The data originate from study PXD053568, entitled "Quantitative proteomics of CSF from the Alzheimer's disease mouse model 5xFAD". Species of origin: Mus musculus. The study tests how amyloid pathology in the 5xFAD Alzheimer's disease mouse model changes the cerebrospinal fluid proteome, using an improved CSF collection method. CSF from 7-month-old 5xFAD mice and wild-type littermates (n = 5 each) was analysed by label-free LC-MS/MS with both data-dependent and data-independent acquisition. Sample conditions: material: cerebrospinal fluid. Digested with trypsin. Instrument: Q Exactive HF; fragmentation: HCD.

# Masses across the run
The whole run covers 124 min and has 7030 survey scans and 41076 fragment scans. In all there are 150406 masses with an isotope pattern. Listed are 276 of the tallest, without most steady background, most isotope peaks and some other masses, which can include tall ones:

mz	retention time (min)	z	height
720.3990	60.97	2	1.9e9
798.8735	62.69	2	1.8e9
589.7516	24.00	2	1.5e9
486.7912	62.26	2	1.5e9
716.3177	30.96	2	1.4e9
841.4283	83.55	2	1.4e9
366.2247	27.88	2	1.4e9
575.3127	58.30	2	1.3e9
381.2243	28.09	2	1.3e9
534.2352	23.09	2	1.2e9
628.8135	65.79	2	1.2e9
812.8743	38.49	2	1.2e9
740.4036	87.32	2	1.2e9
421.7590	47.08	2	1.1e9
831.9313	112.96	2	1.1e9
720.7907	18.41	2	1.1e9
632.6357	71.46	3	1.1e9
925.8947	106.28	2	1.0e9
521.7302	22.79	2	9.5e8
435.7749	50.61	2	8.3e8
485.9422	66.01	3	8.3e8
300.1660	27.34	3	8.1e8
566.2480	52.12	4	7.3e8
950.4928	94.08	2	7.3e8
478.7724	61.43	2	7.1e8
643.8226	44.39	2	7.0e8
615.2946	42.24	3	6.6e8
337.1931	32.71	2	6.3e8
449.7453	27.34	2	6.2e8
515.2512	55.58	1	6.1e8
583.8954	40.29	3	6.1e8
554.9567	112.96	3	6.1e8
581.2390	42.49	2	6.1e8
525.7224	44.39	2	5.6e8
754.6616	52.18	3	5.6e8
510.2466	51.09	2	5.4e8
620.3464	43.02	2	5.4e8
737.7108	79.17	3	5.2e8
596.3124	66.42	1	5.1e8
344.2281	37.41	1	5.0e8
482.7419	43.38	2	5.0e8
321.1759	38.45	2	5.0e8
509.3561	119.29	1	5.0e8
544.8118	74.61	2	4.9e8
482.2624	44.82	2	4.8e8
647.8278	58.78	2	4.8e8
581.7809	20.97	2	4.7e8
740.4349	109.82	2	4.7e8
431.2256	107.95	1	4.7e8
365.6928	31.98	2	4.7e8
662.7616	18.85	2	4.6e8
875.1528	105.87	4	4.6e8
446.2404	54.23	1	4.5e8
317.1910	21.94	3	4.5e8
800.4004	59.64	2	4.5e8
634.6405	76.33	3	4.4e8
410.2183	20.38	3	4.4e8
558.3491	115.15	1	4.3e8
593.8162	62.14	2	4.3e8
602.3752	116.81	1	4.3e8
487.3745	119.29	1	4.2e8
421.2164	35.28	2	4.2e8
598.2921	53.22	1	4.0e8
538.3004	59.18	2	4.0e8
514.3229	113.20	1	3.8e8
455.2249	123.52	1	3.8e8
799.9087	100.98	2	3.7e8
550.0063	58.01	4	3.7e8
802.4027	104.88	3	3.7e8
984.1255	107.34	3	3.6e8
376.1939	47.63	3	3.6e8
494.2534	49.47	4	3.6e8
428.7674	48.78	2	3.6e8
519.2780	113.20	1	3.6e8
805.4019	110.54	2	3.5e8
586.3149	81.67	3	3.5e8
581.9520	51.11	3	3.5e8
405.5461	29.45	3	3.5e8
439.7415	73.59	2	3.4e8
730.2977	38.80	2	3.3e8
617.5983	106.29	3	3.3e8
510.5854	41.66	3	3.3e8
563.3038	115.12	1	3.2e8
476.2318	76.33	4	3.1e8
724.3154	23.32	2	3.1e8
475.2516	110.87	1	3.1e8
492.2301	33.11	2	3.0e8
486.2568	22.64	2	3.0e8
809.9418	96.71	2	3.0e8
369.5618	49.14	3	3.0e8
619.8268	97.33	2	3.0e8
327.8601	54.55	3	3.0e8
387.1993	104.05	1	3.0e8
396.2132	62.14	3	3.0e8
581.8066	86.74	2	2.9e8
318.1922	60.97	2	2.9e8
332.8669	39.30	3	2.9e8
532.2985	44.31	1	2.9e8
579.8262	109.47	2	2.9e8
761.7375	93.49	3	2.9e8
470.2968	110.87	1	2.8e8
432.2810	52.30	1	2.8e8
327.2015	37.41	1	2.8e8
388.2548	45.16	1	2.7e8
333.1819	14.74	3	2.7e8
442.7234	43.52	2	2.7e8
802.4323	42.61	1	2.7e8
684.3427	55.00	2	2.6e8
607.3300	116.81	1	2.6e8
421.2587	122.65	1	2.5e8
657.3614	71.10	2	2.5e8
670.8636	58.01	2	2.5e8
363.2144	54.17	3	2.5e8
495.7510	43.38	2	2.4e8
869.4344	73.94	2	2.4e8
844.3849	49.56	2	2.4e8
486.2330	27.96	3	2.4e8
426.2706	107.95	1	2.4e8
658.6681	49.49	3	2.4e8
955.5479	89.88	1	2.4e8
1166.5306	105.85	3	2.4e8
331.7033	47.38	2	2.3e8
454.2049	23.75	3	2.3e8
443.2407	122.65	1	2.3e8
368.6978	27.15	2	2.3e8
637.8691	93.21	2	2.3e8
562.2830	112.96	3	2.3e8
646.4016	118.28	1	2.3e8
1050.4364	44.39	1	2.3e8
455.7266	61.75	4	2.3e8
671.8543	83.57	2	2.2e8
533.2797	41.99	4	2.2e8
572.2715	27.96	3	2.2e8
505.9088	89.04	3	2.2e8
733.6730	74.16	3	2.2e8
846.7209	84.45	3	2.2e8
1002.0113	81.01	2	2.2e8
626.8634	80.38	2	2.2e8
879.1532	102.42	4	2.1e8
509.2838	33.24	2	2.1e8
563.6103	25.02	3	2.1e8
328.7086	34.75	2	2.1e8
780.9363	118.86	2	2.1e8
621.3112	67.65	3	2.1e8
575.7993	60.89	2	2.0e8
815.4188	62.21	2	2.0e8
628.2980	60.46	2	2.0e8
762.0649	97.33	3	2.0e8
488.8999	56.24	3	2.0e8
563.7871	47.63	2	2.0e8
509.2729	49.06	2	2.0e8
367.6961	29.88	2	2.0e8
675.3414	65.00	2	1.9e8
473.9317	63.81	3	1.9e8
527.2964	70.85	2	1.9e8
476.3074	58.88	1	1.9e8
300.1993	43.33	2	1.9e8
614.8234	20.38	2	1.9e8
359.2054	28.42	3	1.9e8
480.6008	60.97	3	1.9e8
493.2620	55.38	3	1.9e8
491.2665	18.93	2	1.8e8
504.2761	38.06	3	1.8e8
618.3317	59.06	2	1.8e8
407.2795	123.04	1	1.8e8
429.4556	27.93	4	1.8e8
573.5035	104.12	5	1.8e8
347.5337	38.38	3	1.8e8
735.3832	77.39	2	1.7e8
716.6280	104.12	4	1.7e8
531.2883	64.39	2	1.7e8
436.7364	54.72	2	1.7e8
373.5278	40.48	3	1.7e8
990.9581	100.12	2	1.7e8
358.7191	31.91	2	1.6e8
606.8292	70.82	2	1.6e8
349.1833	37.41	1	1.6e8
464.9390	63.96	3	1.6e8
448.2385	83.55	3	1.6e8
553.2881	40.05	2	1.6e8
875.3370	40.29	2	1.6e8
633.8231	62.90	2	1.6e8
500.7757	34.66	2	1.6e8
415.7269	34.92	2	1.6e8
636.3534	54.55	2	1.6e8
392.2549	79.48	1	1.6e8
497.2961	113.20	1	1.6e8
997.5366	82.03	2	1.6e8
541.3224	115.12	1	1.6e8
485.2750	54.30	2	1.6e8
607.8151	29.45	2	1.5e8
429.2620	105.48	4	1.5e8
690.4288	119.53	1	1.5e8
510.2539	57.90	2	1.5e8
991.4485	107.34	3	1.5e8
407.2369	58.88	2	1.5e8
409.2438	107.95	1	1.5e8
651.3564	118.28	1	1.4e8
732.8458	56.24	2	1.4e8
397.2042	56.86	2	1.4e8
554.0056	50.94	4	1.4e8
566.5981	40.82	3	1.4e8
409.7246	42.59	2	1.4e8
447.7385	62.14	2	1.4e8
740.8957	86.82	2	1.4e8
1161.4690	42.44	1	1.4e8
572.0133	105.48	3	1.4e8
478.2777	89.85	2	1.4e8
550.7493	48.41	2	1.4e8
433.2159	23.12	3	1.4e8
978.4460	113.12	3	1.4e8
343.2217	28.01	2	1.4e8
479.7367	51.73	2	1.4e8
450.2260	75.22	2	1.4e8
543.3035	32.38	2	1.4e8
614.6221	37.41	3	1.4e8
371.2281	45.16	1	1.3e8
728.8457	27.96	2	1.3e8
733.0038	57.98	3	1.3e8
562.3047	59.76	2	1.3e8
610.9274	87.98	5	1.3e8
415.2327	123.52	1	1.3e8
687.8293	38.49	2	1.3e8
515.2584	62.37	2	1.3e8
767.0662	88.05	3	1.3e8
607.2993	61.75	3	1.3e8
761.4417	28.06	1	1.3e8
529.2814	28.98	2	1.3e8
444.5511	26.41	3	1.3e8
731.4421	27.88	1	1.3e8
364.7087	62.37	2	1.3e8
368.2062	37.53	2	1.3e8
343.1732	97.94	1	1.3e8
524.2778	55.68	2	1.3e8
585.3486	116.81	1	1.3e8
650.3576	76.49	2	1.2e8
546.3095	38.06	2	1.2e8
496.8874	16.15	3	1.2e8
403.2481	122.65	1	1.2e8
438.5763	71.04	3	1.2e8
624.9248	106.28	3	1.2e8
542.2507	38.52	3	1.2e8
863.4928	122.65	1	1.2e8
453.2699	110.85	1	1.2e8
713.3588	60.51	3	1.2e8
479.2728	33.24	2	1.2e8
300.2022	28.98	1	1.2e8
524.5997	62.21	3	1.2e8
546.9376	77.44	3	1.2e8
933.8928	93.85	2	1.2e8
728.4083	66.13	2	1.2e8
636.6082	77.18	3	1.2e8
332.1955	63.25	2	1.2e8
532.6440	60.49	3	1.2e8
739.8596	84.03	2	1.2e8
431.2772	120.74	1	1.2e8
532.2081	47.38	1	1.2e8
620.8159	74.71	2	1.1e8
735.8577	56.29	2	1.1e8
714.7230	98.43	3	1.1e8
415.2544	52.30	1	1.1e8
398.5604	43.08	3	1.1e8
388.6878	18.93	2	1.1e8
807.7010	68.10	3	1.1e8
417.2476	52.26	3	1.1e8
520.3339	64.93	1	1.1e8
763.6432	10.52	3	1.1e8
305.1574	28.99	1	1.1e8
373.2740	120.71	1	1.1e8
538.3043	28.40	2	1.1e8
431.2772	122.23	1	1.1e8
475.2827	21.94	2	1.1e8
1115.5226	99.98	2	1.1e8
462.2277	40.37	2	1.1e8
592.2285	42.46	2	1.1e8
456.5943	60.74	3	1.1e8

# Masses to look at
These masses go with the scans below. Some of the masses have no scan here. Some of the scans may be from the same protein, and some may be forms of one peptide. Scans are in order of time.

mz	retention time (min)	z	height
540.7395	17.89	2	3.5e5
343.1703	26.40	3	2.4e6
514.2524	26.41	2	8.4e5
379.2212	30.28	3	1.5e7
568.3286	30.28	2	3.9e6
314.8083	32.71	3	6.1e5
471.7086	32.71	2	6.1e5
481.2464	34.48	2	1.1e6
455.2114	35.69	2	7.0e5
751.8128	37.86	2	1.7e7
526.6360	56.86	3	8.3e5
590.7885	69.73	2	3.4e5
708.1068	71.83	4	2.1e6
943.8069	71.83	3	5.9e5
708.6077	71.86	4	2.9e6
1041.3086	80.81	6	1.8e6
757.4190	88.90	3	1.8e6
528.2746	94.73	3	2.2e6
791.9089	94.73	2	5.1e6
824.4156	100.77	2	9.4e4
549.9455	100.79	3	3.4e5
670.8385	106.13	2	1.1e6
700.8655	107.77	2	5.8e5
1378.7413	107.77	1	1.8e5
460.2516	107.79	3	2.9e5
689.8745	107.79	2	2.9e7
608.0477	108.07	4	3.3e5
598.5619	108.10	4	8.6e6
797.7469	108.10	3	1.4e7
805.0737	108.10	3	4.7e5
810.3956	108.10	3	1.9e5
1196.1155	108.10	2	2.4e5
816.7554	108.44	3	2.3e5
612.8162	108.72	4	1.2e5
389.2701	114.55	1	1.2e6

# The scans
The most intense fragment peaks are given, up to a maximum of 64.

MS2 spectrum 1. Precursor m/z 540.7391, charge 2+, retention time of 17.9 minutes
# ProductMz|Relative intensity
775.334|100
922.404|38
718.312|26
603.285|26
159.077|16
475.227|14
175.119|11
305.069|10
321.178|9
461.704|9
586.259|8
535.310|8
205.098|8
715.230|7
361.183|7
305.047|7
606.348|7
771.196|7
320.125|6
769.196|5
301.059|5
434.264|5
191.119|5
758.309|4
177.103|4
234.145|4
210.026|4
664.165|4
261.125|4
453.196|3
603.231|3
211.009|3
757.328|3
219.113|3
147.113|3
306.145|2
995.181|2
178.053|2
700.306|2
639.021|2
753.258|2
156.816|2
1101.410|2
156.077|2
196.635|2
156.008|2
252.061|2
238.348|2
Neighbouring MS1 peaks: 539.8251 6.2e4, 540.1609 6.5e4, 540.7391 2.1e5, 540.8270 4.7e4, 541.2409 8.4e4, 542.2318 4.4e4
Fragment ions:
y(1) 175.12
y(3) 361.18
y(4) 475.23
y(5) 603.29
y(6) 718.31
y(7) 775.33
y(8) 922.40
y(8) 2+ 461.70
b(2) 159.08
b(3) 306.15
y(5)-NH3 586.26
y(6)-H2O 700.31
y(7)-H2O 757.33
y(7)-NH3 758.31
y(8)-NH3 2+ 453.20
internal-FG-CO 177.10
internal-AF-CO 191.12
internal-FG 205.10
internal-AF 219.11
internal-FGD 320.13
Candidates, best first:
  SAFGDQNGER (confidence 99%)
Source protein: Murinoglobulin-1 (Mug1, P28665) (or a close relative)

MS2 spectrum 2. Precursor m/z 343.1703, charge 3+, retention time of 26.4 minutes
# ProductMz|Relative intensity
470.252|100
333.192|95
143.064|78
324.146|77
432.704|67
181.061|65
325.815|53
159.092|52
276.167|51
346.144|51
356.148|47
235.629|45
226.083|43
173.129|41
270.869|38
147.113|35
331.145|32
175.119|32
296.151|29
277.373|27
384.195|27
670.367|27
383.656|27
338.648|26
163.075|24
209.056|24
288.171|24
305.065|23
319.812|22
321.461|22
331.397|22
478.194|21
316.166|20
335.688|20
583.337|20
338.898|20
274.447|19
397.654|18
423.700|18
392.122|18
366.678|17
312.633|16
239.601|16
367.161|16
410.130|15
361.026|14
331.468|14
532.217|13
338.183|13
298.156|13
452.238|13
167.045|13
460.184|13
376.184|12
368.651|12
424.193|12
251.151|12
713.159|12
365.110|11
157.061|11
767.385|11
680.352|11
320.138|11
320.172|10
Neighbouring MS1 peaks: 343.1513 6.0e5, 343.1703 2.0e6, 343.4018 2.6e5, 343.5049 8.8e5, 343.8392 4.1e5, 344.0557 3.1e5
Fragment ions:
y(1) 147.11
y(2) 333.19
y(3) 470.25
y(3) 2+ 235.63
y(4) 583.34
y(5) 670.37
y(5) 2+ 335.69
y(2)-NH3 316.17
y(3)-H2O 452.24
y(6)-NH3 767.39
y(6)-NH3 2+ 384.20
b(2)-H2O 226.08
internal-SIH-H2O 320.17
internal-SIH 338.18
imm W 159.09
Candidates, best first:
  ENNSIHWK (confidence 99%)
Source protein: Murinoglobulin-1 (Mug1, P28665)

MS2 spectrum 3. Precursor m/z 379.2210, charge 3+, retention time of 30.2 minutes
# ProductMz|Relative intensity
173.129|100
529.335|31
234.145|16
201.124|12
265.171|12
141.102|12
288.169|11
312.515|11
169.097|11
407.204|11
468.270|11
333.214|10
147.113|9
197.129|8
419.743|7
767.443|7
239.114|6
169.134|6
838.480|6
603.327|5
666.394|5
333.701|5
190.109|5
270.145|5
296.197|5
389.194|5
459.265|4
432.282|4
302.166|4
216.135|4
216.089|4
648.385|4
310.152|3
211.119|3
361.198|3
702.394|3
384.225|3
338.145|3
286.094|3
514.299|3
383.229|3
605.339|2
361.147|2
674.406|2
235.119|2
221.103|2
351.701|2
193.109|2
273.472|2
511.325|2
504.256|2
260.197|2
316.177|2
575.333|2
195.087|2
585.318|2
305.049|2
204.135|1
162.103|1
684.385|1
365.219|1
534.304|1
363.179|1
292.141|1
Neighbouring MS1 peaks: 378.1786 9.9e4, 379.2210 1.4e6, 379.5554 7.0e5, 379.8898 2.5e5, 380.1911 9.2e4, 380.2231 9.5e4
Fragment ions:
y(1) 147.11
y(2) 234.15
y(3) 333.21
y(4) 432.28
y(5) 529.34
y(5) 2+ 265.17
y(6) 666.39
y(6) 2+ 333.70
y(7) 767.44
y(7) 2+ 384.23
y(8) 838.48
y(8) 2+ 419.74
y(9) 2+ 468.27
y(9) 3+ 312.52
b(2) 201.12
y(2)-H2O 216.14
y(5)-H2O 511.33
y(6)-H2O 648.39
y(9)-H2O 2+ 459.27
a(2) 173.13
internal-PA-CO 141.10
internal-PA 169.10
internal-PV-CO 169.13
internal-PV 197.13
internal-TH-CO 211.12
internal-TH-H2O 221.10
internal-HP 235.12
internal-TH 239.11
internal-PAT 270.15
internal-ATH-H2O 292.14
internal-PVV 296.20
internal-ATH 310.15
internal-LPAT 383.23
internal-PATH 407.20
internal-PATHP 504.26
internal-PATHPV 603.33
Candidates, best first:
  SLPATHPVVSK (confidence 99%)
Source protein: Murinoglobulin-1 (Mug1, P28665)

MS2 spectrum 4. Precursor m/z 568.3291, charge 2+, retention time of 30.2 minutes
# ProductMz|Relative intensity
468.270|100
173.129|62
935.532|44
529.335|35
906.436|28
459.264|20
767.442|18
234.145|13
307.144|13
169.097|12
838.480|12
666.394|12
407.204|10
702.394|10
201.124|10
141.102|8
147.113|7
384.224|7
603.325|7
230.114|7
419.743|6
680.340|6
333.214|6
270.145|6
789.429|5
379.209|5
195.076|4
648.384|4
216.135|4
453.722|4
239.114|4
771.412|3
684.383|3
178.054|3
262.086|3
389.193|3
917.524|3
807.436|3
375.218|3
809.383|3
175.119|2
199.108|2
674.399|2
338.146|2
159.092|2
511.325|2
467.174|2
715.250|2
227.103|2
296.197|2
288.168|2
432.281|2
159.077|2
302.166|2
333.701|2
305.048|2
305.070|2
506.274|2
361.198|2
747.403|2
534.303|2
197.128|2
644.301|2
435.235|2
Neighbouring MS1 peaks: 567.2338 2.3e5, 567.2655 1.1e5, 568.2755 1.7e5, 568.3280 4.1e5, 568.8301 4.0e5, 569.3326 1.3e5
Same neutral mass as scan 3, in a different charge state and at about the same time. The peaks in common include that scan's y(5), y(6), y(6) 2+, y(7), y(7) 2+, y(8), y(8) 2+ and y(9) 2+.
Fragment ions:
y(1) 147.11
y(2) 234.15
y(3) 333.21
y(4) 432.28
y(5) 529.34
y(6) 666.39
y(6) 2+ 333.70
y(7) 767.44
y(7) 2+ 384.22
y(8) 838.48
y(8) 2+ 419.74
y(9) 935.53
y(9) 2+ 468.27
b(2) 201.12
y(2)-H2O 216.14
y(5)-H2O 511.33
y(6)-H2O 648.38
y(7)-H2O 2+ 375.22
y(9)-H2O 917.52
y(9)-H2O 2+ 459.26
a(2) 173.13
internal-PA-CO 141.10
internal-PA 169.10
internal-PV 197.13
internal-TH 239.11
internal-PAT 270.15
internal-PVV 296.20
internal-PATH 407.20
internal-THPV 435.24
internal-PATHPV 603.33
Candidates, best first:
  SLPATHPVVSK (confidence 99%)
Source protein: Murinoglobulin-1 (Mug1, P28665)

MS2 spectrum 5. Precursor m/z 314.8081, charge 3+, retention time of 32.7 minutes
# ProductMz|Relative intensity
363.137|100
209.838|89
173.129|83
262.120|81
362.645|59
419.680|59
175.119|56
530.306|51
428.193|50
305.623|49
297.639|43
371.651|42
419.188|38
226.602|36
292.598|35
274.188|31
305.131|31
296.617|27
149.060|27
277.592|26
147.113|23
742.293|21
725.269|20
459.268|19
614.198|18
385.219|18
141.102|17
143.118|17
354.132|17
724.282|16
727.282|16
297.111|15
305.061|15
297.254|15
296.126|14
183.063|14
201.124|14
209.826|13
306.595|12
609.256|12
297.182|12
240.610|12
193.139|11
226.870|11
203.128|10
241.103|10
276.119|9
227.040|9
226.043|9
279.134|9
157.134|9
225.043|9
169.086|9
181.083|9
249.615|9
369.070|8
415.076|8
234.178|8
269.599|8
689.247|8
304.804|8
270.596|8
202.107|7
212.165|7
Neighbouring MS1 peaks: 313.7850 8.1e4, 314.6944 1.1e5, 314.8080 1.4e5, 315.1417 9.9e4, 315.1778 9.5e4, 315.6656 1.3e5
Fragment ions:
y(1) 147.11
y(4) 2+ 249.62
y(6) 742.29
y(6) 2+ 371.65
y(7) 2+ 428.19
b(2) 201.12
y(4)-H2O 2+ 240.61
y(4)-NH3 2+ 241.10
y(5)-H2O 609.26
y(5)-H2O 2+ 305.13
y(5)-NH3 2+ 305.62
y(6)-H2O 724.28
y(6)-NH3 725.27
y(6)-H2O 2+ 362.65
y(6)-NH3 2+ 363.14
y(7)-H2O 2+ 419.19
y(7)-NH3 2+ 419.68
a(2) 173.13
Candidates, best first:
  SLDEEAIK + a calcium ion in place of two protons (+37.947 Da) (site open) (confidence 85%)
  anything else (confidence 15%)
Source protein: Murinoglobulin-1 (Mug1, P28665) (or a close relative)

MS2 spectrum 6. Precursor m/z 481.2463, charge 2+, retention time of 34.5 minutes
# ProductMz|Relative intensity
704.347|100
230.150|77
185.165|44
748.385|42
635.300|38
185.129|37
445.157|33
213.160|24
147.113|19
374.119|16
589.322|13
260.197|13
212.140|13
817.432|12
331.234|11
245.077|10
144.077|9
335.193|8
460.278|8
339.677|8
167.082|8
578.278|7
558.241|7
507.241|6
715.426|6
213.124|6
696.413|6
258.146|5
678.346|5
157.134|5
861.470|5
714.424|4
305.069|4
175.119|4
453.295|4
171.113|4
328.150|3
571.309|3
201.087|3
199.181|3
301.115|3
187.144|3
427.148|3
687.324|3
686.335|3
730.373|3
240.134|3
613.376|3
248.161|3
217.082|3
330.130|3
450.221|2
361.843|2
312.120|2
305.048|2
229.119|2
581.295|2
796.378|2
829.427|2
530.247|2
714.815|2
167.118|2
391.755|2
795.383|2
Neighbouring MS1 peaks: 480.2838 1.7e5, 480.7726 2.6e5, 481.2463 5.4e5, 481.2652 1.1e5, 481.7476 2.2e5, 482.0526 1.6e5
Fragment ions:
y(1) 147.11
y(2) 260.20
y(3) 331.23
y(4) 460.28
y(5) 589.32
y(6) 704.35
y(7) 817.43
b(2) 258.15
y(5)-H2O 571.31
y(6)-H2O 686.34
y(6)-NH3 687.32
b(2)-H2O 240.13
a(2) 230.15
internal-EEA-H2O 312.12
internal-EEA 330.13
internal-DEE 374.12
internal-DEEA 445.16
Candidates, best first:
  [+57.0215]-SLDEEAIK (confidence 80%)
  anything else (confidence 20%)
Source protein: Murinoglobulin-1 (Mug1, P28665) (or a close relative), if the peptide is right

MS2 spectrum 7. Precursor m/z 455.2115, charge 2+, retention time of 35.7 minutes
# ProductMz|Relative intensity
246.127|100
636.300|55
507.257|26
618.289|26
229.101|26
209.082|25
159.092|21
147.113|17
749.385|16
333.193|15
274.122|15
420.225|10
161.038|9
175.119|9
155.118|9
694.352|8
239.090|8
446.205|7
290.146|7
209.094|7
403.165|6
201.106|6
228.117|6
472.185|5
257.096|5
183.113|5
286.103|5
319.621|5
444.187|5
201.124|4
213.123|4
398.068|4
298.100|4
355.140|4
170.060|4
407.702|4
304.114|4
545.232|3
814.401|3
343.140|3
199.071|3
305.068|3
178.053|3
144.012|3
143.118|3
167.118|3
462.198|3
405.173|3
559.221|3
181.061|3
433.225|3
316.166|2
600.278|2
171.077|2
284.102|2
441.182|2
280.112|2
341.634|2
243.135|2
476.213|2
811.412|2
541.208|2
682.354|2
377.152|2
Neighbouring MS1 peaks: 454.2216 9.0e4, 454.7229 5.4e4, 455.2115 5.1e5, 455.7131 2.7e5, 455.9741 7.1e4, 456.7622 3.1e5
Fragment ions:
y(1) 147.11
y(2) 333.19
y(3) 420.23
y(4) 507.26
y(5) 636.30
y(6) 749.39
b(2) 274.12
b(3) 403.17
y(2)-NH3 316.17
y(5)-H2O 618.29
b(4)-H2O 472.19
b(5)-H2O 559.22
a(2) 246.13
parent-H2O 2+ 446.21
internal-LE 243.14
internal-ESS-H2O 286.10
internal-ESS 304.11
imm W 159.09
Candidates, best first:
  C[+57.0215]LESSWK (confidence 99%)
Source protein: Murinoglobulin-1 (Mug1, P28665) (or a close relative)

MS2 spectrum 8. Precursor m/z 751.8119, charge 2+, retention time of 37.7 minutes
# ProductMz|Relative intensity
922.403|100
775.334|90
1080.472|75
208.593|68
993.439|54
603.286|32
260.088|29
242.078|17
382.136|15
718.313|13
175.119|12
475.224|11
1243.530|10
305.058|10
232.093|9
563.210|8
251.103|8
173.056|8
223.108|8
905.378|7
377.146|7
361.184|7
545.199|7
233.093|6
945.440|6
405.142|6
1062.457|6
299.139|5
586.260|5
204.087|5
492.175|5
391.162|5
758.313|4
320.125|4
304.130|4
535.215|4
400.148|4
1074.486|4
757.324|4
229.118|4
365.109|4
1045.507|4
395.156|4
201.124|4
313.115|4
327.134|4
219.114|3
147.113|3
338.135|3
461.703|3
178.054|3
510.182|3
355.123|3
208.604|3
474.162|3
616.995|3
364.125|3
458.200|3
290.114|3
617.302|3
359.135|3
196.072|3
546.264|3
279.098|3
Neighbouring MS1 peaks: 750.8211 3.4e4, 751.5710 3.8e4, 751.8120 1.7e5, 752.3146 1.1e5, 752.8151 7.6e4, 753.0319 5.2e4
Relative to scan 1, the neutral mass is about 422.15 Da heavier. Recurring here: that scan's y(1), y(3), y(4), y(5), y(6), y(7), y(8) and y(8) 2+.
Fragment ions:
y(1) 175.12
y(3) 361.18
y(4) 475.22
y(5) 603.29
y(6) 718.31
y(7) 775.33
y(8) 922.40
y(8) 2+ 461.70
y(9) 993.44
y(10) 1080.47
y(11) 1243.53
b(2) 173.06
b(3) 260.09
b(5) 510.18
y(4)-NH3 458.20
y(5)-NH3 586.26
y(7)-H2O 757.32
y(7)-NH3 758.31
y(8)-NH3 905.38
y(10)-H2O 1062.46
b(3)-H2O 242.08
b(4)-H2O 405.14
b(5)-H2O 492.18
b(6)-H2O 563.21
a(3) 232.09
internal-AF 219.11
internal-SY-CO 223.11
internal-SY-H2O 233.09
internal-SY 251.10
internal-FGD 320.13
internal-SYS 338.14
internal-AFGD 391.16
internal-GSYS 395.16
Candidates, best first:
  DGSYSAFGDQNGER (confidence 99%)
Source protein: Murinoglobulin-1 (Mug1, P28665) (or a close relative)

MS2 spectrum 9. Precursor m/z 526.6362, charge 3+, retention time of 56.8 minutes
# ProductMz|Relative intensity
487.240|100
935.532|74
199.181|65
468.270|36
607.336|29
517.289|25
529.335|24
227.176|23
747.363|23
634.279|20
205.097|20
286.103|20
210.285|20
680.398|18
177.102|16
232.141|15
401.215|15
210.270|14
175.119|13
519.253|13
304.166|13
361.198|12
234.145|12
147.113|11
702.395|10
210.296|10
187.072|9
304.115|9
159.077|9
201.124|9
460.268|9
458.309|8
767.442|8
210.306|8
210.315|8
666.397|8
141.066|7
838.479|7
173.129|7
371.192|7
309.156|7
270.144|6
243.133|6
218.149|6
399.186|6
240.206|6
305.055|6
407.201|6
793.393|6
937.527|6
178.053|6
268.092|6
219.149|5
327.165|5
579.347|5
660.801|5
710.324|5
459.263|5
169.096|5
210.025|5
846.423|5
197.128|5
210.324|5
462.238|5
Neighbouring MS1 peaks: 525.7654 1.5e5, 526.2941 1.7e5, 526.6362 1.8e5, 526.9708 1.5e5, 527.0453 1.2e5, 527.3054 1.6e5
Against scan 4, this peptide measures about 442.24 Da heavier. Shared peaks include scan 4's y(1), y(2), y(5), y(6), y(7), y(8), y(9) and y(9) 2+.
Fragment ions:
y(1) 147.11
y(2) 234.15
y(5) 529.34
y(6) 666.40
y(7) 767.44
y(8) 838.48
y(9) 935.53
y(9) 2+ 468.27
b(2) 227.18
y(9)-H2O 2+ 459.26
a(2) 199.18
internal-PAT 270.14
internal-ESS-H2O 286.10
internal-ESS 304.12
internal-PATH 407.20
Candidates, best first:
  LLESSLPATHPVVSK (confidence 99%)
Source protein: Murinoglobulin-1 (Mug1, P28665)

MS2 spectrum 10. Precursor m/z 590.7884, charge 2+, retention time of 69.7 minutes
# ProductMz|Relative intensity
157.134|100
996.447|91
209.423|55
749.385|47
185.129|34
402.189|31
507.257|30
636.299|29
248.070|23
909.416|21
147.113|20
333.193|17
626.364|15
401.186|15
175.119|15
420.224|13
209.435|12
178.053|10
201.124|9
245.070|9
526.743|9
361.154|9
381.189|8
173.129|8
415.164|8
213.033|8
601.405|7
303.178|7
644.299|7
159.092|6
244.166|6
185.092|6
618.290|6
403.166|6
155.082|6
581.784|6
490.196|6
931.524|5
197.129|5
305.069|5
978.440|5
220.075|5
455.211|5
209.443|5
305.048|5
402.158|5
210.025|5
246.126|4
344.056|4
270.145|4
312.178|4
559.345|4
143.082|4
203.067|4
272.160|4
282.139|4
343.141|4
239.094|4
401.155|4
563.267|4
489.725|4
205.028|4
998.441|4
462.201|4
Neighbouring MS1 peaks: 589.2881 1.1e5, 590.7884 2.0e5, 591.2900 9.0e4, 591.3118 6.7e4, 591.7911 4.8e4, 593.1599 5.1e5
Against scan 7, the neutral mass is about 271.15 Da heavier. Recurring here: scan 7's y(1), y(2), y(3), y(4), y(5) and y(6).
Fragment ions:
y(1) 147.11
y(2) 333.19
y(3) 420.22
y(4) 507.26
y(5) 636.30
y(6) 749.39
y(7) 909.42
y(7) 2+ 455.21
y(8) 996.45
b(2) 185.13
b(3) 272.16
y(5)-H2O 618.29
y(8)-H2O 978.44
y(8)-H2O 2+ 489.73
a(2) 157.13
a(3) 244.17
parent-H2O 2+ 581.78
internal-LS-CO 173.13
internal-LS 201.12
internal-SC[+57.0215]-CO 220.08
internal-SC[+57.0215] 248.07
internal-LSC[+57.0215]-H2O 343.14
internal-LSC[+57.0215] 361.15
internal-C[+57.0215]LE 403.17
internal-SC[+57.0215]LE 490.20
imm W 159.09
Candidates, best first:
  ALSC[+57.0215]LESSWK (confidence 99%)
Source protein: Murinoglobulin-1 (Mug1, P28665) (or a close relative)

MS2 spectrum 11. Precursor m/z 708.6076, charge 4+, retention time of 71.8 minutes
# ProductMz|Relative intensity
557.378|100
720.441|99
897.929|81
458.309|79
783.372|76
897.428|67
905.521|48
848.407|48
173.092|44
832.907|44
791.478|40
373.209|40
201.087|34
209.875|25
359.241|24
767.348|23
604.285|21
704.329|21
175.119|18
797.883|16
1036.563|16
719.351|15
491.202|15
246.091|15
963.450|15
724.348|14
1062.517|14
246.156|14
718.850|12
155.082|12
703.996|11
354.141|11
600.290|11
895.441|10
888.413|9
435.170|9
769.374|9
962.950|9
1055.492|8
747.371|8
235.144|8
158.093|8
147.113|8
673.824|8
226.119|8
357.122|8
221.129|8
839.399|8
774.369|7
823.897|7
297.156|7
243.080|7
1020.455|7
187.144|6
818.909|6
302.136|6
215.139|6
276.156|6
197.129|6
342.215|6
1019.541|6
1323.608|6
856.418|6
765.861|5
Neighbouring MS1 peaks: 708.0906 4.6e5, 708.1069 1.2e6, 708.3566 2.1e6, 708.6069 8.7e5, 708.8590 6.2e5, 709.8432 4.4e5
Fragment ions:
y(1) 175.12
y(2) 246.16
y(3) 359.24
y(4) 458.31
y(5) 557.38
y(6) 720.44
y(7) 791.48
y(8) 905.52
y(9) 1036.56
b(3) 354.14
b(4) 491.20
b(5) 604.29
b(6) 767.35
b(7) 895.44
b(13) 2+ 718.85
b(14) 2+ 783.37
b(15) 2+ 832.91
b(16) 2+ 897.43
b(17) 2+ 962.95
b(19) 2+ 1055.49
b(19) 3+ 704.00
y(1)-NH3 158.09
y(3)-NH3 342.22
y(9)-NH3 1019.54
b(14)-H2O 2+ 774.37
b(15)-H2O 2+ 823.90
internal-AE-CO 173.09
internal-AE 201.09
internal-PQ 226.12
internal-MN 246.09
internal-PQA 297.16
b(19) 3+ iso1 704.33
b(13) 2+ iso1 719.35
b(16) 2+ iso1 897.93
b(17) 2+ iso1 963.45
Candidates, best first:
  SEHHLYKPQASSAEVEMNAYVVLAR isolated at M+2 (confidence 99%)
Source protein: Murinoglobulin-1 (Mug1, P28665)

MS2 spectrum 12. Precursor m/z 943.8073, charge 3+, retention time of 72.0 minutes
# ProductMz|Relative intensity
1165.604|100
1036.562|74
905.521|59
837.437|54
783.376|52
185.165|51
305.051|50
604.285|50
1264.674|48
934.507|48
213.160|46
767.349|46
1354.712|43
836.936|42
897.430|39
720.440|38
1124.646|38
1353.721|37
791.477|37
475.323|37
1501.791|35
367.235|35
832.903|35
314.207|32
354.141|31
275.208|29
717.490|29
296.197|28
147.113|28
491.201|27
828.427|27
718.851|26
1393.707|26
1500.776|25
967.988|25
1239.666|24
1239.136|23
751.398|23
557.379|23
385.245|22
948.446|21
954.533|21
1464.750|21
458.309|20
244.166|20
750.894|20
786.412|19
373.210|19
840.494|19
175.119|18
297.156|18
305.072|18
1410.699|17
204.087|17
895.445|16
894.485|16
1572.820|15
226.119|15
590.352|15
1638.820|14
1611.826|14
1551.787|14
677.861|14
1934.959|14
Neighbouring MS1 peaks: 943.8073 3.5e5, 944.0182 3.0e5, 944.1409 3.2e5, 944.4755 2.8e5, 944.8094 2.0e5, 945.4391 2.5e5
Fragment ions:
y(1) 175.12
y(4) 458.31
y(5) 557.38
y(6) 720.44
y(7) 791.48
y(8) 905.52
y(9) 1036.56
y(10) 1165.60
y(11) 1264.67
y(12) 1393.71
y(13) 1464.75
y(14) 1551.79
y(15) 1638.82
y(18) 1934.96
y(18) 2+ 967.99
b(3) 354.14
b(4) 491.20
b(5) 604.29
b(6) 767.35
b(7) 895.45
b(13) 2+ 718.85
b(14) 2+ 783.38
b(15) 2+ 832.90
b(16) 2+ 897.43
internal-VL-CO 185.17
internal-VL 213.16
internal-PQ 226.12
internal-PQA 297.16
Candidates, best first:
  SEHHLYKPQASSAEVEMNAYVVLAR (confidence 99%)
Source protein: Murinoglobulin-1 (Mug1, P28665)

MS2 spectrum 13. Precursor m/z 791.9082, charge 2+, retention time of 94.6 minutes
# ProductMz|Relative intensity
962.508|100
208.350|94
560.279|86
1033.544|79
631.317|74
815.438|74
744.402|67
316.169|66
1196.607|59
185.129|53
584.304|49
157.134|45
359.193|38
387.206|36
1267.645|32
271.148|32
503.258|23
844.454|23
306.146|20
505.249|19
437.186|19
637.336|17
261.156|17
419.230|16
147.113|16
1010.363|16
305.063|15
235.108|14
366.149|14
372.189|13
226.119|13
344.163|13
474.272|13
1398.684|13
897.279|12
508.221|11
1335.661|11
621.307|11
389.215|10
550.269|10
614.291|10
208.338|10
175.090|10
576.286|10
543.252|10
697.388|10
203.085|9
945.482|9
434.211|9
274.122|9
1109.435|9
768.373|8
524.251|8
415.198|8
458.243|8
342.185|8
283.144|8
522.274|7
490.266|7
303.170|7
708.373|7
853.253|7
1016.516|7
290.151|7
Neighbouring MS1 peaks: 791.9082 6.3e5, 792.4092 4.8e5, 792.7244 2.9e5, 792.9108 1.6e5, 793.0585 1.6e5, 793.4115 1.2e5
Fragment ions:
y(1) 147.11
y(2) 261.16
y(3) 389.22
y(4) 503.26
y(5) 560.28
y(6) 631.32
y(7) 744.40
y(8) 815.44
y(9) 962.51
y(10) 1033.54
y(11) 1196.61
y(12) 1267.65
y(13) 1398.68
b(2) 185.13
b(3) 316.17
b(4) 387.21
b(5) 550.27
b(6) 621.31
b(7) 768.37
y(3)-NH3 372.19
y(5)-NH3 543.25
y(6)-NH3 614.29
y(9)-NH3 945.48
y(10)-NH3 1016.52
a(2) 157.13
a(5) 522.27
internal-MA-CO 175.09
internal-MA 203.09
internal-AY 235.11
internal-AFA 290.15
internal-AYA 306.15
internal-MAY 366.15
internal-MAYA 437.19
Candidates, best first:
  ALMAYAFALAGNQNK (confidence 99%)
Source protein: Murinoglobulin-1 (Mug1, P28665)

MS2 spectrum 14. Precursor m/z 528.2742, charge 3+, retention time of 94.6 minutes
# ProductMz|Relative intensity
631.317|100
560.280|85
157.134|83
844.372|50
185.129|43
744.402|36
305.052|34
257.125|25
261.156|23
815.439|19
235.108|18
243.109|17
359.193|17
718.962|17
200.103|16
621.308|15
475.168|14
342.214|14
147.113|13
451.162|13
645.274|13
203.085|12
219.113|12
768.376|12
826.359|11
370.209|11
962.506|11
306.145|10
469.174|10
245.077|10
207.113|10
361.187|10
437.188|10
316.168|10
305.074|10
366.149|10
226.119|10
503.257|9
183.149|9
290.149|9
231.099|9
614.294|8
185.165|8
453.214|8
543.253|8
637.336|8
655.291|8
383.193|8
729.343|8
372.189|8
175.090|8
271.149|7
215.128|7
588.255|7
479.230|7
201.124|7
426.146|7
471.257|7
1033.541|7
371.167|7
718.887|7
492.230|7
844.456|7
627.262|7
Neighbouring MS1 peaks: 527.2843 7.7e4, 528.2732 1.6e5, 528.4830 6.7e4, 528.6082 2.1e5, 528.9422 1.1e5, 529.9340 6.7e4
The same neutral mass as scan 13, in a different charge state and at about the same time. The peaks in common include scan 13's y(2), y(4), y(5), y(6), y(7), y(8), y(9) and y(10).
Fragment ions:
y(1) 147.11
y(2) 261.16
y(4) 503.26
y(5) 560.28
y(6) 631.32
y(7) 744.40
y(8) 815.44
y(9) 962.51
y(10) 1033.54
b(2) 185.13
b(3) 316.17
b(6) 621.31
b(7) 768.38
y(3)-NH3 372.19
y(5)-NH3 543.25
y(6)-NH3 614.29
a(2) 157.13
internal-MA-CO 175.09
internal-MA 203.09
internal-AY-CO 207.11
internal-AF 219.11
internal-AY 235.11
internal-NQ 243.11
internal-AFA 290.15
internal-AYA 306.15
internal-MAY 366.15
internal-AGNQ 371.17
internal-MAYA 437.19
internal-AYAF 453.21
internal-LMAY 479.23
Candidates, best first:
  ALMAYAFALAGNQNK (confidence 99%)
Source protein: Murinoglobulin-1 (Mug1, P28665)

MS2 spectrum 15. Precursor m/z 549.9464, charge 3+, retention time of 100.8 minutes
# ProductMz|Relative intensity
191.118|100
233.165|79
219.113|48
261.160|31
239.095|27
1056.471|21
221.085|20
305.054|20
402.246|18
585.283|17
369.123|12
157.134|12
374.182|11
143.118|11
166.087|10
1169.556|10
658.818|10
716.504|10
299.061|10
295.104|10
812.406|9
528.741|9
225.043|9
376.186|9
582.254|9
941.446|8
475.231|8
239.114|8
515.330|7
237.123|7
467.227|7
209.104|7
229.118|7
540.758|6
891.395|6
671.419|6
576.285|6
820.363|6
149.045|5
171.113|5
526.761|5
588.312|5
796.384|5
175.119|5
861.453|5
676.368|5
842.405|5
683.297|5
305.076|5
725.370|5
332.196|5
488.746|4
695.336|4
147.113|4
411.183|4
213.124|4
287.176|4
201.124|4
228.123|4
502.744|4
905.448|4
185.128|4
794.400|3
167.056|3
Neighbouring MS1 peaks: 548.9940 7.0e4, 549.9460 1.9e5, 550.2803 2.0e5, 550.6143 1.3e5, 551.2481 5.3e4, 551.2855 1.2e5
Fragment ions:
y(1) 166.09
y(2) 237.12
y(3) 374.18
y(4) 475.23
y(5) 588.31
y(6) 725.37
y(7) 812.41
y(8) 941.45
y(9) 1056.47
y(9) 2+ 528.74
y(10) 1169.56
y(10) 2+ 585.28
y(11) 2+ 658.82
b(2) 219.11
b(3) 332.20
y(7)-H2O 794.40
b(8)-H2O 905.45
a(2) 191.12
internal-ID-CO 201.12
internal-HA 209.10
internal-ID 229.12
internal-FI-CO 233.17
internal-TH 239.11
internal-FI 261.16
internal-FID 376.19
internal-ESHI 467.23
Candidates, best first:
  AFIFIDESHITHAF (confidence 99%)
Source protein: Murinoglobulin-1 (Mug1, P28665) (or a close relative)

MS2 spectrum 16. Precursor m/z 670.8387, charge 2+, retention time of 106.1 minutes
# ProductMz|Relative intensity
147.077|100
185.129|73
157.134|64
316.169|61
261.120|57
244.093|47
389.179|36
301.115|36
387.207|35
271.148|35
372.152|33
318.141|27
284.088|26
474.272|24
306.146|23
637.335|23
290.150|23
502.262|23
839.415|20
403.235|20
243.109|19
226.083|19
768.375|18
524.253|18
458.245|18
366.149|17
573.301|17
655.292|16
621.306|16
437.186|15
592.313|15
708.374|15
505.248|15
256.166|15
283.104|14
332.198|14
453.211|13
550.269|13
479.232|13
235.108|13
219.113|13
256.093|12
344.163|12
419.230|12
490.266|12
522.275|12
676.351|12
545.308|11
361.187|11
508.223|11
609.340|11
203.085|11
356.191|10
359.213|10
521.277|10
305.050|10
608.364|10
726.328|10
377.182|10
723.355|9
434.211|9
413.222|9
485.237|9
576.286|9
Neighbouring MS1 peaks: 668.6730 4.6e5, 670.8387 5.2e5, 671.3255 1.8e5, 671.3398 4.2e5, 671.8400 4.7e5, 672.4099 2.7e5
Compared with scan 14, this peptide measures about 242.14 Da lighter. Recurring here: scan 14's b(2), b(3), b(6) and b(7). Moved by the same mass: that scan's y(4) to 261.12 (y(2) here), y(5) to 318.14 (y(3) here), y(6) to 389.18 (y(4) here), y(7) to 502.26 (y(5) here), y(8) to 573.30 (y(6) here).
Fragment ions:
y(1) 147.08
y(2) 261.12
y(3) 318.14
y(4) 389.18
y(5) 502.26
y(6) 573.30
b(2) 185.13
b(3) 316.17
b(4) 387.21
b(5) 550.27
b(6) 621.31
b(7) 768.38
b(8) 839.42
y(2)-H2O 243.11
y(2)-NH3 244.09
y(3)-NH3 301.12
y(4)-NH3 372.15
y(5)-NH3 485.24
a(2) 157.13
a(4) 359.21
a(5) 522.28
internal-MA 203.09
internal-AF 219.11
internal-AY 235.11
internal-ALA 256.17
internal-AFA 290.15
internal-AYA 306.15
internal-FAL 332.20
internal-LAGN 356.19
internal-MAY 366.15
internal-AFAL 403.24
internal-MAYA 437.19
internal-AYAF 453.21
internal-LMAY 479.23
Candidates, best first:
  ALMAYAFALAGNQ (confidence 99%)
Source protein: Murinoglobulin-1 (Mug1, P28665) (or a close relative)

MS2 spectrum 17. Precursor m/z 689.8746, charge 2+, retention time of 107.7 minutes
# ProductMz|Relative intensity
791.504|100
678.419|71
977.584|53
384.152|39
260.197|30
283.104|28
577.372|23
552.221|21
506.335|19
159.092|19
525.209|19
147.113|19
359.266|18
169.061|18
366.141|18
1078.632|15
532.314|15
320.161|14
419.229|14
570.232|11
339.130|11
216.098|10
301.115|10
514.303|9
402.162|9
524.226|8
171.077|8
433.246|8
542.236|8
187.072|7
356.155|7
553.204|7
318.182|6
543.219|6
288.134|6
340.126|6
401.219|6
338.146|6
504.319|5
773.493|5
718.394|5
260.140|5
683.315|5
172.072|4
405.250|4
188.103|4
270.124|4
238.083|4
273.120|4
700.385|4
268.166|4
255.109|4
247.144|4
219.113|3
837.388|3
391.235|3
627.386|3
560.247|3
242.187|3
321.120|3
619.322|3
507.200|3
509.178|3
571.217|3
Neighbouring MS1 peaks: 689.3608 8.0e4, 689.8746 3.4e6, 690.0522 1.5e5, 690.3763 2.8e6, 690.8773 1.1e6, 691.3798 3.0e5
Fragment ions:
y(1) 147.11
y(2) 260.20
y(3) 359.27
y(4) 506.34
y(5) 577.37
y(6) 678.42
y(7) 791.50
y(8) 977.58
y(9) 1078.63
b(2) 187.07
b(3) 301.12
b(4) 402.16
y(2)-H2O 242.19
y(7)-H2O 773.49
b(2)-H2O 169.06
b(3)-H2O 283.10
b(4)-H2O 384.15
b(5)-H2O 570.23
b(5)-NH3 571.22
b(6)-H2O 683.32
a(3) 273.12
internal-GN 172.07
internal-NT-CO 188.10
internal-NT 216.10
internal-AF 219.11
internal-FV 247.14
internal-TW-CO 260.14
internal-TW-H2O 270.12
internal-TW 288.13
internal-AFV 318.18
internal-TAF 320.16
internal-TWL 401.22
internal-TAFV 419.23
internal-LTAF 433.25
imm W 159.09
Candidates, best first:
  EGNTWLTAFVLK (confidence 99%)
Source protein: Murinoglobulin-1 (Mug1, P28665) (or a close relative)

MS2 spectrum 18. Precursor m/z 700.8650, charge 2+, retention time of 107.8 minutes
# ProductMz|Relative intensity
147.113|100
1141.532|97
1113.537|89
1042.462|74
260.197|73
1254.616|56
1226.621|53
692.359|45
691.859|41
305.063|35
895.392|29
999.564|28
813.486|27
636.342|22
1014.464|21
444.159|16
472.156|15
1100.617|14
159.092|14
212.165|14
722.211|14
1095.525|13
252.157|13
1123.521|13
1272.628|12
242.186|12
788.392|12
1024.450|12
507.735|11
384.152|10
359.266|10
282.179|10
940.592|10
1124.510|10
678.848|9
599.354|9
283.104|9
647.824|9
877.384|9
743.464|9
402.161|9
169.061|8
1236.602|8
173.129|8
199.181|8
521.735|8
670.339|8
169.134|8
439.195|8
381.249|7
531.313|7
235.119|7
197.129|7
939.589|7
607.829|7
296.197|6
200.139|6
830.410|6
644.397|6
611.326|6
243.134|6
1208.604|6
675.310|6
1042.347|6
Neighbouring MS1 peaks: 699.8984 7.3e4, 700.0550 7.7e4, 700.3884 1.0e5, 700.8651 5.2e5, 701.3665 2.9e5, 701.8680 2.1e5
Fragment ions: none made
Candidates, best first: unidentified

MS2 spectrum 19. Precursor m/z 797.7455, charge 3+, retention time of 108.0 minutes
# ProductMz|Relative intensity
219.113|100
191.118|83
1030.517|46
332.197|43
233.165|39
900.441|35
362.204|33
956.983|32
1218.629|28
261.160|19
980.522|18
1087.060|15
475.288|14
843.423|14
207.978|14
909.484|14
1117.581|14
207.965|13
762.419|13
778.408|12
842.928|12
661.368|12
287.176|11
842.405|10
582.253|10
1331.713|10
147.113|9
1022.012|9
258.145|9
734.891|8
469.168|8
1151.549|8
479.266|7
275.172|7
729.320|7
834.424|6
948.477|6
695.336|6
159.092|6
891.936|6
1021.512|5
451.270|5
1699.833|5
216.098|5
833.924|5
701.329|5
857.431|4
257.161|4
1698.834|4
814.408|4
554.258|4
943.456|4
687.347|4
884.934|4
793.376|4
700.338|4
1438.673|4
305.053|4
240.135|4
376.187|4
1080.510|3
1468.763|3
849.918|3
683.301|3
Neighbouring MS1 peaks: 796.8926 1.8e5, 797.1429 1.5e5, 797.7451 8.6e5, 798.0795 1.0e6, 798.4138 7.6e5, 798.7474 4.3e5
Against scan 15, the neutral mass is about 743.40 Da heavier. Shared peaks include that scan's b(2) and b(3). Shifted by that mass: scan 15's y(1) to 909.48 (y(7) here), y(2) to 980.52 (y(8) here), y(3) to 1117.58 (y(9) here), y(4) to 1218.63 (y(10) here), y(5) to 1331.71 (y(11) here).
Fragment ions:
y(1) 147.11
y(2) 275.17
y(3) 362.20
y(4) 475.29
y(5) 661.37
y(6) 762.42
y(7) 909.48
y(8) 980.52
y(9) 1117.58
y(10) 1218.63
y(11) 1331.71
y(12) 1468.76
y(12) 2+ 734.89
y(13) 2+ 778.41
y(14) 2+ 842.93
y(15) 2+ 900.44
y(16) 2+ 956.98
y(17) 2+ 1030.52
y(17) 3+ 687.35
y(18) 2+ 1087.06
b(2) 219.11
b(3) 332.20
b(4) 479.27
y(2)-H2O 257.16
y(2)-NH3 258.15
y(14)-H2O 2+ 833.92
y(16)-NH3 2+ 948.48
y(17)-H2O 2+ 1021.51
y(17)-NH3 2+ 1022.01
a(2) 191.12
a(4) 451.27
internal-SQ 216.10
internal-FI-CO 233.17
internal-FI 261.16
internal-FID 376.19
internal-DESH 469.17
imm W 159.09
y(14)-H2O 2+ iso1 834.42
y(14) 2+ iso1 843.42
Candidates, best first:
  AFIFIDESHITHAFTWLSQK (confidence 99%)
Source protein: Murinoglobulin-1 (Mug1, P28665)

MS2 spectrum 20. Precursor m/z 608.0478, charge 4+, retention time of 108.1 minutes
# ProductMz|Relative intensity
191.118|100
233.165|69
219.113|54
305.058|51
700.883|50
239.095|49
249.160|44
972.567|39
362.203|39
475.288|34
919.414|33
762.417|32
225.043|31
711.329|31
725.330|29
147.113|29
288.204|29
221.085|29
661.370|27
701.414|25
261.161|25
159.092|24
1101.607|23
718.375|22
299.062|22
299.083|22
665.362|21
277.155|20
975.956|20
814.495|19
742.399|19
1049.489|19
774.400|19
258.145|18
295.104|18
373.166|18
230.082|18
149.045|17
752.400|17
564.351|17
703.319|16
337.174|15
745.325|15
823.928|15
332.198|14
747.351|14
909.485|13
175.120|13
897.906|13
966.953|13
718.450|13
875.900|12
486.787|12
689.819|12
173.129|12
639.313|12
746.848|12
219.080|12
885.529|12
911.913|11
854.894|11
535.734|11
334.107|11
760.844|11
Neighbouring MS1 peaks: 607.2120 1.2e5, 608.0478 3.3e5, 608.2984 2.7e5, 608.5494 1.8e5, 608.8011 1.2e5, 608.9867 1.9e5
Relative to scan 19, this peptide measures about 37.95 Da heavier. The peaks in common include that scan's b(2), b(3), y(1), y(3), y(4), y(5), y(6) and y(7). Moved by the same mass, divided by the ion's charge: scan 19's y(15) 2+ to 919.41, y(16) 2+ to 975.96, y(17) 2+ to 1049.49.
Fragment ions:
y(1) 147.11
y(3) 362.20
y(4) 475.29
y(5) 661.37
y(6) 762.42
y(7) 909.49
y(15) 2+ 919.41
y(16) 2+ 975.96
y(17) 2+ 1049.49
b(2) 219.11
b(3) 332.20
b(6) 745.33
b(12) 2+ 725.33
b(13) 2+ 760.84
y(2)-NH3 258.15
y(16)-H2O 2+ 966.95
b(15)-H2O 2+ 875.90
a(2) 191.12
imm W 159.09
Candidates, best first:
  AFIFIDESHITHAFTWLSQK and a calcium ion in place of two protons (+37.947 Da), position not fixed by the fragments (confidence 90%)
Source protein: Murinoglobulin-1 (Mug1, P28665)

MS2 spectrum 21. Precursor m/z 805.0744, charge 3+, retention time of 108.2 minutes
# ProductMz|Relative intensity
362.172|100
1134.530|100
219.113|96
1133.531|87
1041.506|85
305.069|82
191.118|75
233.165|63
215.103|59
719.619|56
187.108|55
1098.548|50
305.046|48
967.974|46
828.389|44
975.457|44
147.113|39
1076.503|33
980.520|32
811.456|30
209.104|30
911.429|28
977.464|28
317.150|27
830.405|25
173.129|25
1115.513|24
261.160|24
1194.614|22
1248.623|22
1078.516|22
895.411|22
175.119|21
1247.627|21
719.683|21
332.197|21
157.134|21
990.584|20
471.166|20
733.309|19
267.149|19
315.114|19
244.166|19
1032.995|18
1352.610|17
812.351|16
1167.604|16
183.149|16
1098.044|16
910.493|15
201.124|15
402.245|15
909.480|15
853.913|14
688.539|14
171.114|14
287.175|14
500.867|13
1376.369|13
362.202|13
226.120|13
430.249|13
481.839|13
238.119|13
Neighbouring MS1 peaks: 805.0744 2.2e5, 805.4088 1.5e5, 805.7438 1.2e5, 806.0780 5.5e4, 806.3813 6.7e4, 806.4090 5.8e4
Fragment ions:
y(1) 147.11
y(3) 362.20
y(7) 909.48
y(8) 980.52
y(14) 2+ 853.91
y(15) 2+ 911.43
y(16) 2+ 967.97
y(17) 2+ 1041.51
y(18) 2+ 1098.04
b(2) 219.11
b(3) 332.20
y(17)-NH3 2+ 1033.00
a(2) 191.12
Candidates, best first:
  AFIFIDESHITHAFTWLSQK plus a sodium ion in place of a proton (+21.982 Da), site not determined (confidence 40%)
  anything else (confidence 60%)
Source protein: Murinoglobulin-1 (Mug1, P28665), if the peptide is right

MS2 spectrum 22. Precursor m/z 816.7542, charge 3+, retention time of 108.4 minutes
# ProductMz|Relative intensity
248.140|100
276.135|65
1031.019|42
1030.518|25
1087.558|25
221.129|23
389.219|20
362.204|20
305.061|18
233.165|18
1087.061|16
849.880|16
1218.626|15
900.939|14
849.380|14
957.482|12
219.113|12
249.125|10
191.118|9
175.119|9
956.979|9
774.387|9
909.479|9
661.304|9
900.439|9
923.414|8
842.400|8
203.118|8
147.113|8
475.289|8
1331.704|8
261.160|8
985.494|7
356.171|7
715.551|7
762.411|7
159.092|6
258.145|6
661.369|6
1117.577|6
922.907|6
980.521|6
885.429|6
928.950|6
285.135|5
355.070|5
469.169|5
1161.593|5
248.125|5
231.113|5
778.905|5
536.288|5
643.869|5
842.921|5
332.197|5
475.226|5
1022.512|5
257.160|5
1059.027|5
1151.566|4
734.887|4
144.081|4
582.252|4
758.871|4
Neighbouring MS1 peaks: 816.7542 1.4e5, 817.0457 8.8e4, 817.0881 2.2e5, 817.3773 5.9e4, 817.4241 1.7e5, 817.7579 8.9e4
Against scan 19, this peptide measures about 57.03 Da heavier. Recurring here: that scan's y(10), y(11), y(12) 2+, y(14) 2+, y(15) 2+, y(16) 2+, y(17) 2+ and y(18) 2+. Moved by the same mass: that scan's b(2) to 276.14, b(3) to 389.22, b(4) to 536.29.
Fragment ions:
y(1) 147.11
y(3) 362.20
y(4) 475.29
y(5) 661.37
y(6) 762.41
y(7) 909.48
y(8) 980.52
y(9) 1117.58
y(10) 1218.63
y(11) 1331.70
y(12) 2+ 734.89
y(14) 2+ 842.92
y(15) 2+ 900.44
y(16) 2+ 956.98
y(17) 2+ 1030.52
y(18) 2+ 1087.06
b(2) 276.14
b(3) 389.22
b(4) 536.29
b(19) 2+ 1151.57
y(2)-H2O 257.16
y(2)-NH3 258.15
b(15)-H2O 2+ 885.43
a(2) 248.14
internal-AF-CO 191.12
internal-AF 219.11
internal-FT-CO 221.13
internal-FT-H2O 231.11
internal-FI-CO 233.17
internal-FT 249.13
internal-FI 261.16
internal-HAF 356.17
internal-DESH 469.17
imm W 159.09
y(15) 2+ iso1 900.94
y(16) 2+ iso1 957.48
y(17) 2+ iso1 1031.02
y(18) 2+ iso1 1087.56
Candidates, best first:
  [+57.0215]-AFIFIDESHITHAFTWLSQK (confidence 70%)
  anything else (confidence 30%)
Source protein: Murinoglobulin-1 (Mug1, P28665), if the peptide is right

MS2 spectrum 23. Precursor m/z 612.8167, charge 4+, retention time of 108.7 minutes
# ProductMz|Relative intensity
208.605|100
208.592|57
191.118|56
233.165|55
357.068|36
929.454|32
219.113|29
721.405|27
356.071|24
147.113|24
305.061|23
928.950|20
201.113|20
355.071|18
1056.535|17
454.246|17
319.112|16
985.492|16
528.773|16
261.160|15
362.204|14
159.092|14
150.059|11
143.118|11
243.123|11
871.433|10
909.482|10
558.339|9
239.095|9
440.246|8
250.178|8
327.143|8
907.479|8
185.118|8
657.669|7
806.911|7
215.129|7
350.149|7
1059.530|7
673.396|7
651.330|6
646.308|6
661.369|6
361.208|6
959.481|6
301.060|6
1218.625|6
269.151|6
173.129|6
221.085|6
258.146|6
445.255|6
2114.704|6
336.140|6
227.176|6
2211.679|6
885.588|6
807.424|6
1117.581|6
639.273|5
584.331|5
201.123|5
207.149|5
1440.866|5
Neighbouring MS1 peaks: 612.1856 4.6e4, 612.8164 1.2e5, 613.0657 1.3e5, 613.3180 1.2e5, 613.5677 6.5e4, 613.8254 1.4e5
Compared with scan 19, this peptide measures about 57.02 Da heavier. Shared peaks include scan 19's b(2), y(1), y(3), y(5), y(7), y(9) and y(10). Shifted by that mass, divided by the ion's charge: scan 19's y(13) 2+ to 806.91, y(14) 2+ to 871.43, y(15) 2+ to 928.95, y(16) 2+ to 985.49.
Fragment ions:
y(1) 147.11
y(3) 362.20
y(5) 661.37
y(7) 909.48
y(9) 1117.58
y(10) 1218.63
y(13) 2+ 806.91
y(14) 2+ 871.43
y(15) 2+ 928.95
y(16) 2+ 985.49
b(2) 219.11
y(2)-NH3 258.15
a(2) 191.12
imm W 159.09
y(15) 2+ iso1 929.45
Candidates, best first:
  AFIFIDESH[+57.0215]ITHAFTWLSQK (confidence 70%)
  anything else (confidence 30%)
Source protein: Murinoglobulin-1 (Mug1, P28665), if the peptide is right

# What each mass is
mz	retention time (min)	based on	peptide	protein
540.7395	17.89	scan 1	SAFGDQNGER	Mug1 (or a close relative)
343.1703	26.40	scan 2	ENNSIHWK	Mug1
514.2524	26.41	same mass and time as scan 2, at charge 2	ENNSIHWK	Mug1
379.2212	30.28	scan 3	SLPATHPVVSK	Mug1
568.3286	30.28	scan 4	SLPATHPVVSK	Mug1
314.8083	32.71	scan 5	SLDEEAIK and a calcium ion in place of two protons (+37.947 Da), position not fixed by the fragments	Mug1 (or a close relative)
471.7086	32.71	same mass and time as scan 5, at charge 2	SLDEEAIK, carrying a calcium ion in place of two protons (+37.947 Da) at an undetermined site	Mug1 (or a close relative)
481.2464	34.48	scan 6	[+57.0215]-SLDEEAIK (uncertain)	Mug1 (or a close relative), if the peptide is right
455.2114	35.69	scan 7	C[+57.0215]LESSWK	Mug1 (or a close relative)
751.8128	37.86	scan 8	DGSYSAFGDQNGER	Mug1 (or a close relative)
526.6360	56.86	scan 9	LLESSLPATHPVVSK	Mug1
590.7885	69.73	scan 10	ALSC[+57.0215]LESSWK	Mug1 (or a close relative)
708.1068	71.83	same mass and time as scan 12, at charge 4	SEHHLYKPQASSAEVEMNAYVVLAR	Mug1
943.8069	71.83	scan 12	SEHHLYKPQASSAEVEMNAYVVLAR	Mug1
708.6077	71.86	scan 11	SEHHLYKPQASSAEVEMNAYVVLAR isolated at M+2	Mug1
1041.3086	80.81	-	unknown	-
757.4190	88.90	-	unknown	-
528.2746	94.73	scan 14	ALMAYAFALAGNQNK	Mug1
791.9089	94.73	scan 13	ALMAYAFALAGNQNK	Mug1
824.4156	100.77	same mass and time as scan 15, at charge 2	AFIFIDESHITHAF	Mug1 (or a close relative)
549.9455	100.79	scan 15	AFIFIDESHITHAF	Mug1 (or a close relative)
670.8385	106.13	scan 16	ALMAYAFALAGNQ	Mug1 (or a close relative)
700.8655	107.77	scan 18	unknown	-
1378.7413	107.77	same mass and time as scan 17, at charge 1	EGNTWLTAFVLK	Mug1 (or a close relative)
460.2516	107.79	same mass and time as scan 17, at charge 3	EGNTWLTAFVLK	Mug1 (or a close relative)
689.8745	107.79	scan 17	EGNTWLTAFVLK	Mug1 (or a close relative)
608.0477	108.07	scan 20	AFIFIDESHITHAFTWLSQK, carrying a calcium ion in place of two protons (+37.947 Da) at an undetermined site	Mug1
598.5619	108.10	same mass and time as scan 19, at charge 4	AFIFIDESHITHAFTWLSQK	Mug1
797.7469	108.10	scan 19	AFIFIDESHITHAFTWLSQK	Mug1
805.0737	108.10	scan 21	AFIFIDESHITHAFTWLSQK, carrying a sodium ion in place of a proton (+21.982 Da) at an undetermined site (only a guess)	Mug1, if the peptide is right
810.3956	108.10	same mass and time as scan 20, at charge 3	AFIFIDESHITHAFTWLSQK with a calcium ion in place of two protons (+37.947 Da); the site is not settled	Mug1
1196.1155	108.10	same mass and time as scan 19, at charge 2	AFIFIDESHITHAFTWLSQK	Mug1
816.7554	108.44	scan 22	[+57.0215]-AFIFIDESHITHAFTWLSQK (uncertain)	Mug1, if the peptide is right
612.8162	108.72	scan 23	AFIFIDESH[+57.0215]ITHAFTWLSQK (uncertain)	Mug1, if the peptide is right
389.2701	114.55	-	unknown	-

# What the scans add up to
- Scans 1, 2, 3, 4, 5, 7, 8, 9, 10, 11, 12, 13, 14, 15, 16, 17, 19 and 20: 14 peptides of Murinoglobulin-1 (Mug1, P28665). These scans cover residues 1024-1049, 1056-1075, 1111-1135, 1150-1164, 1171-1186 and 1194-1218 of its 1476 residues. 8 of the peptides could also come from a close relative. Scans 6, 21, 22 and 23 may belong here too.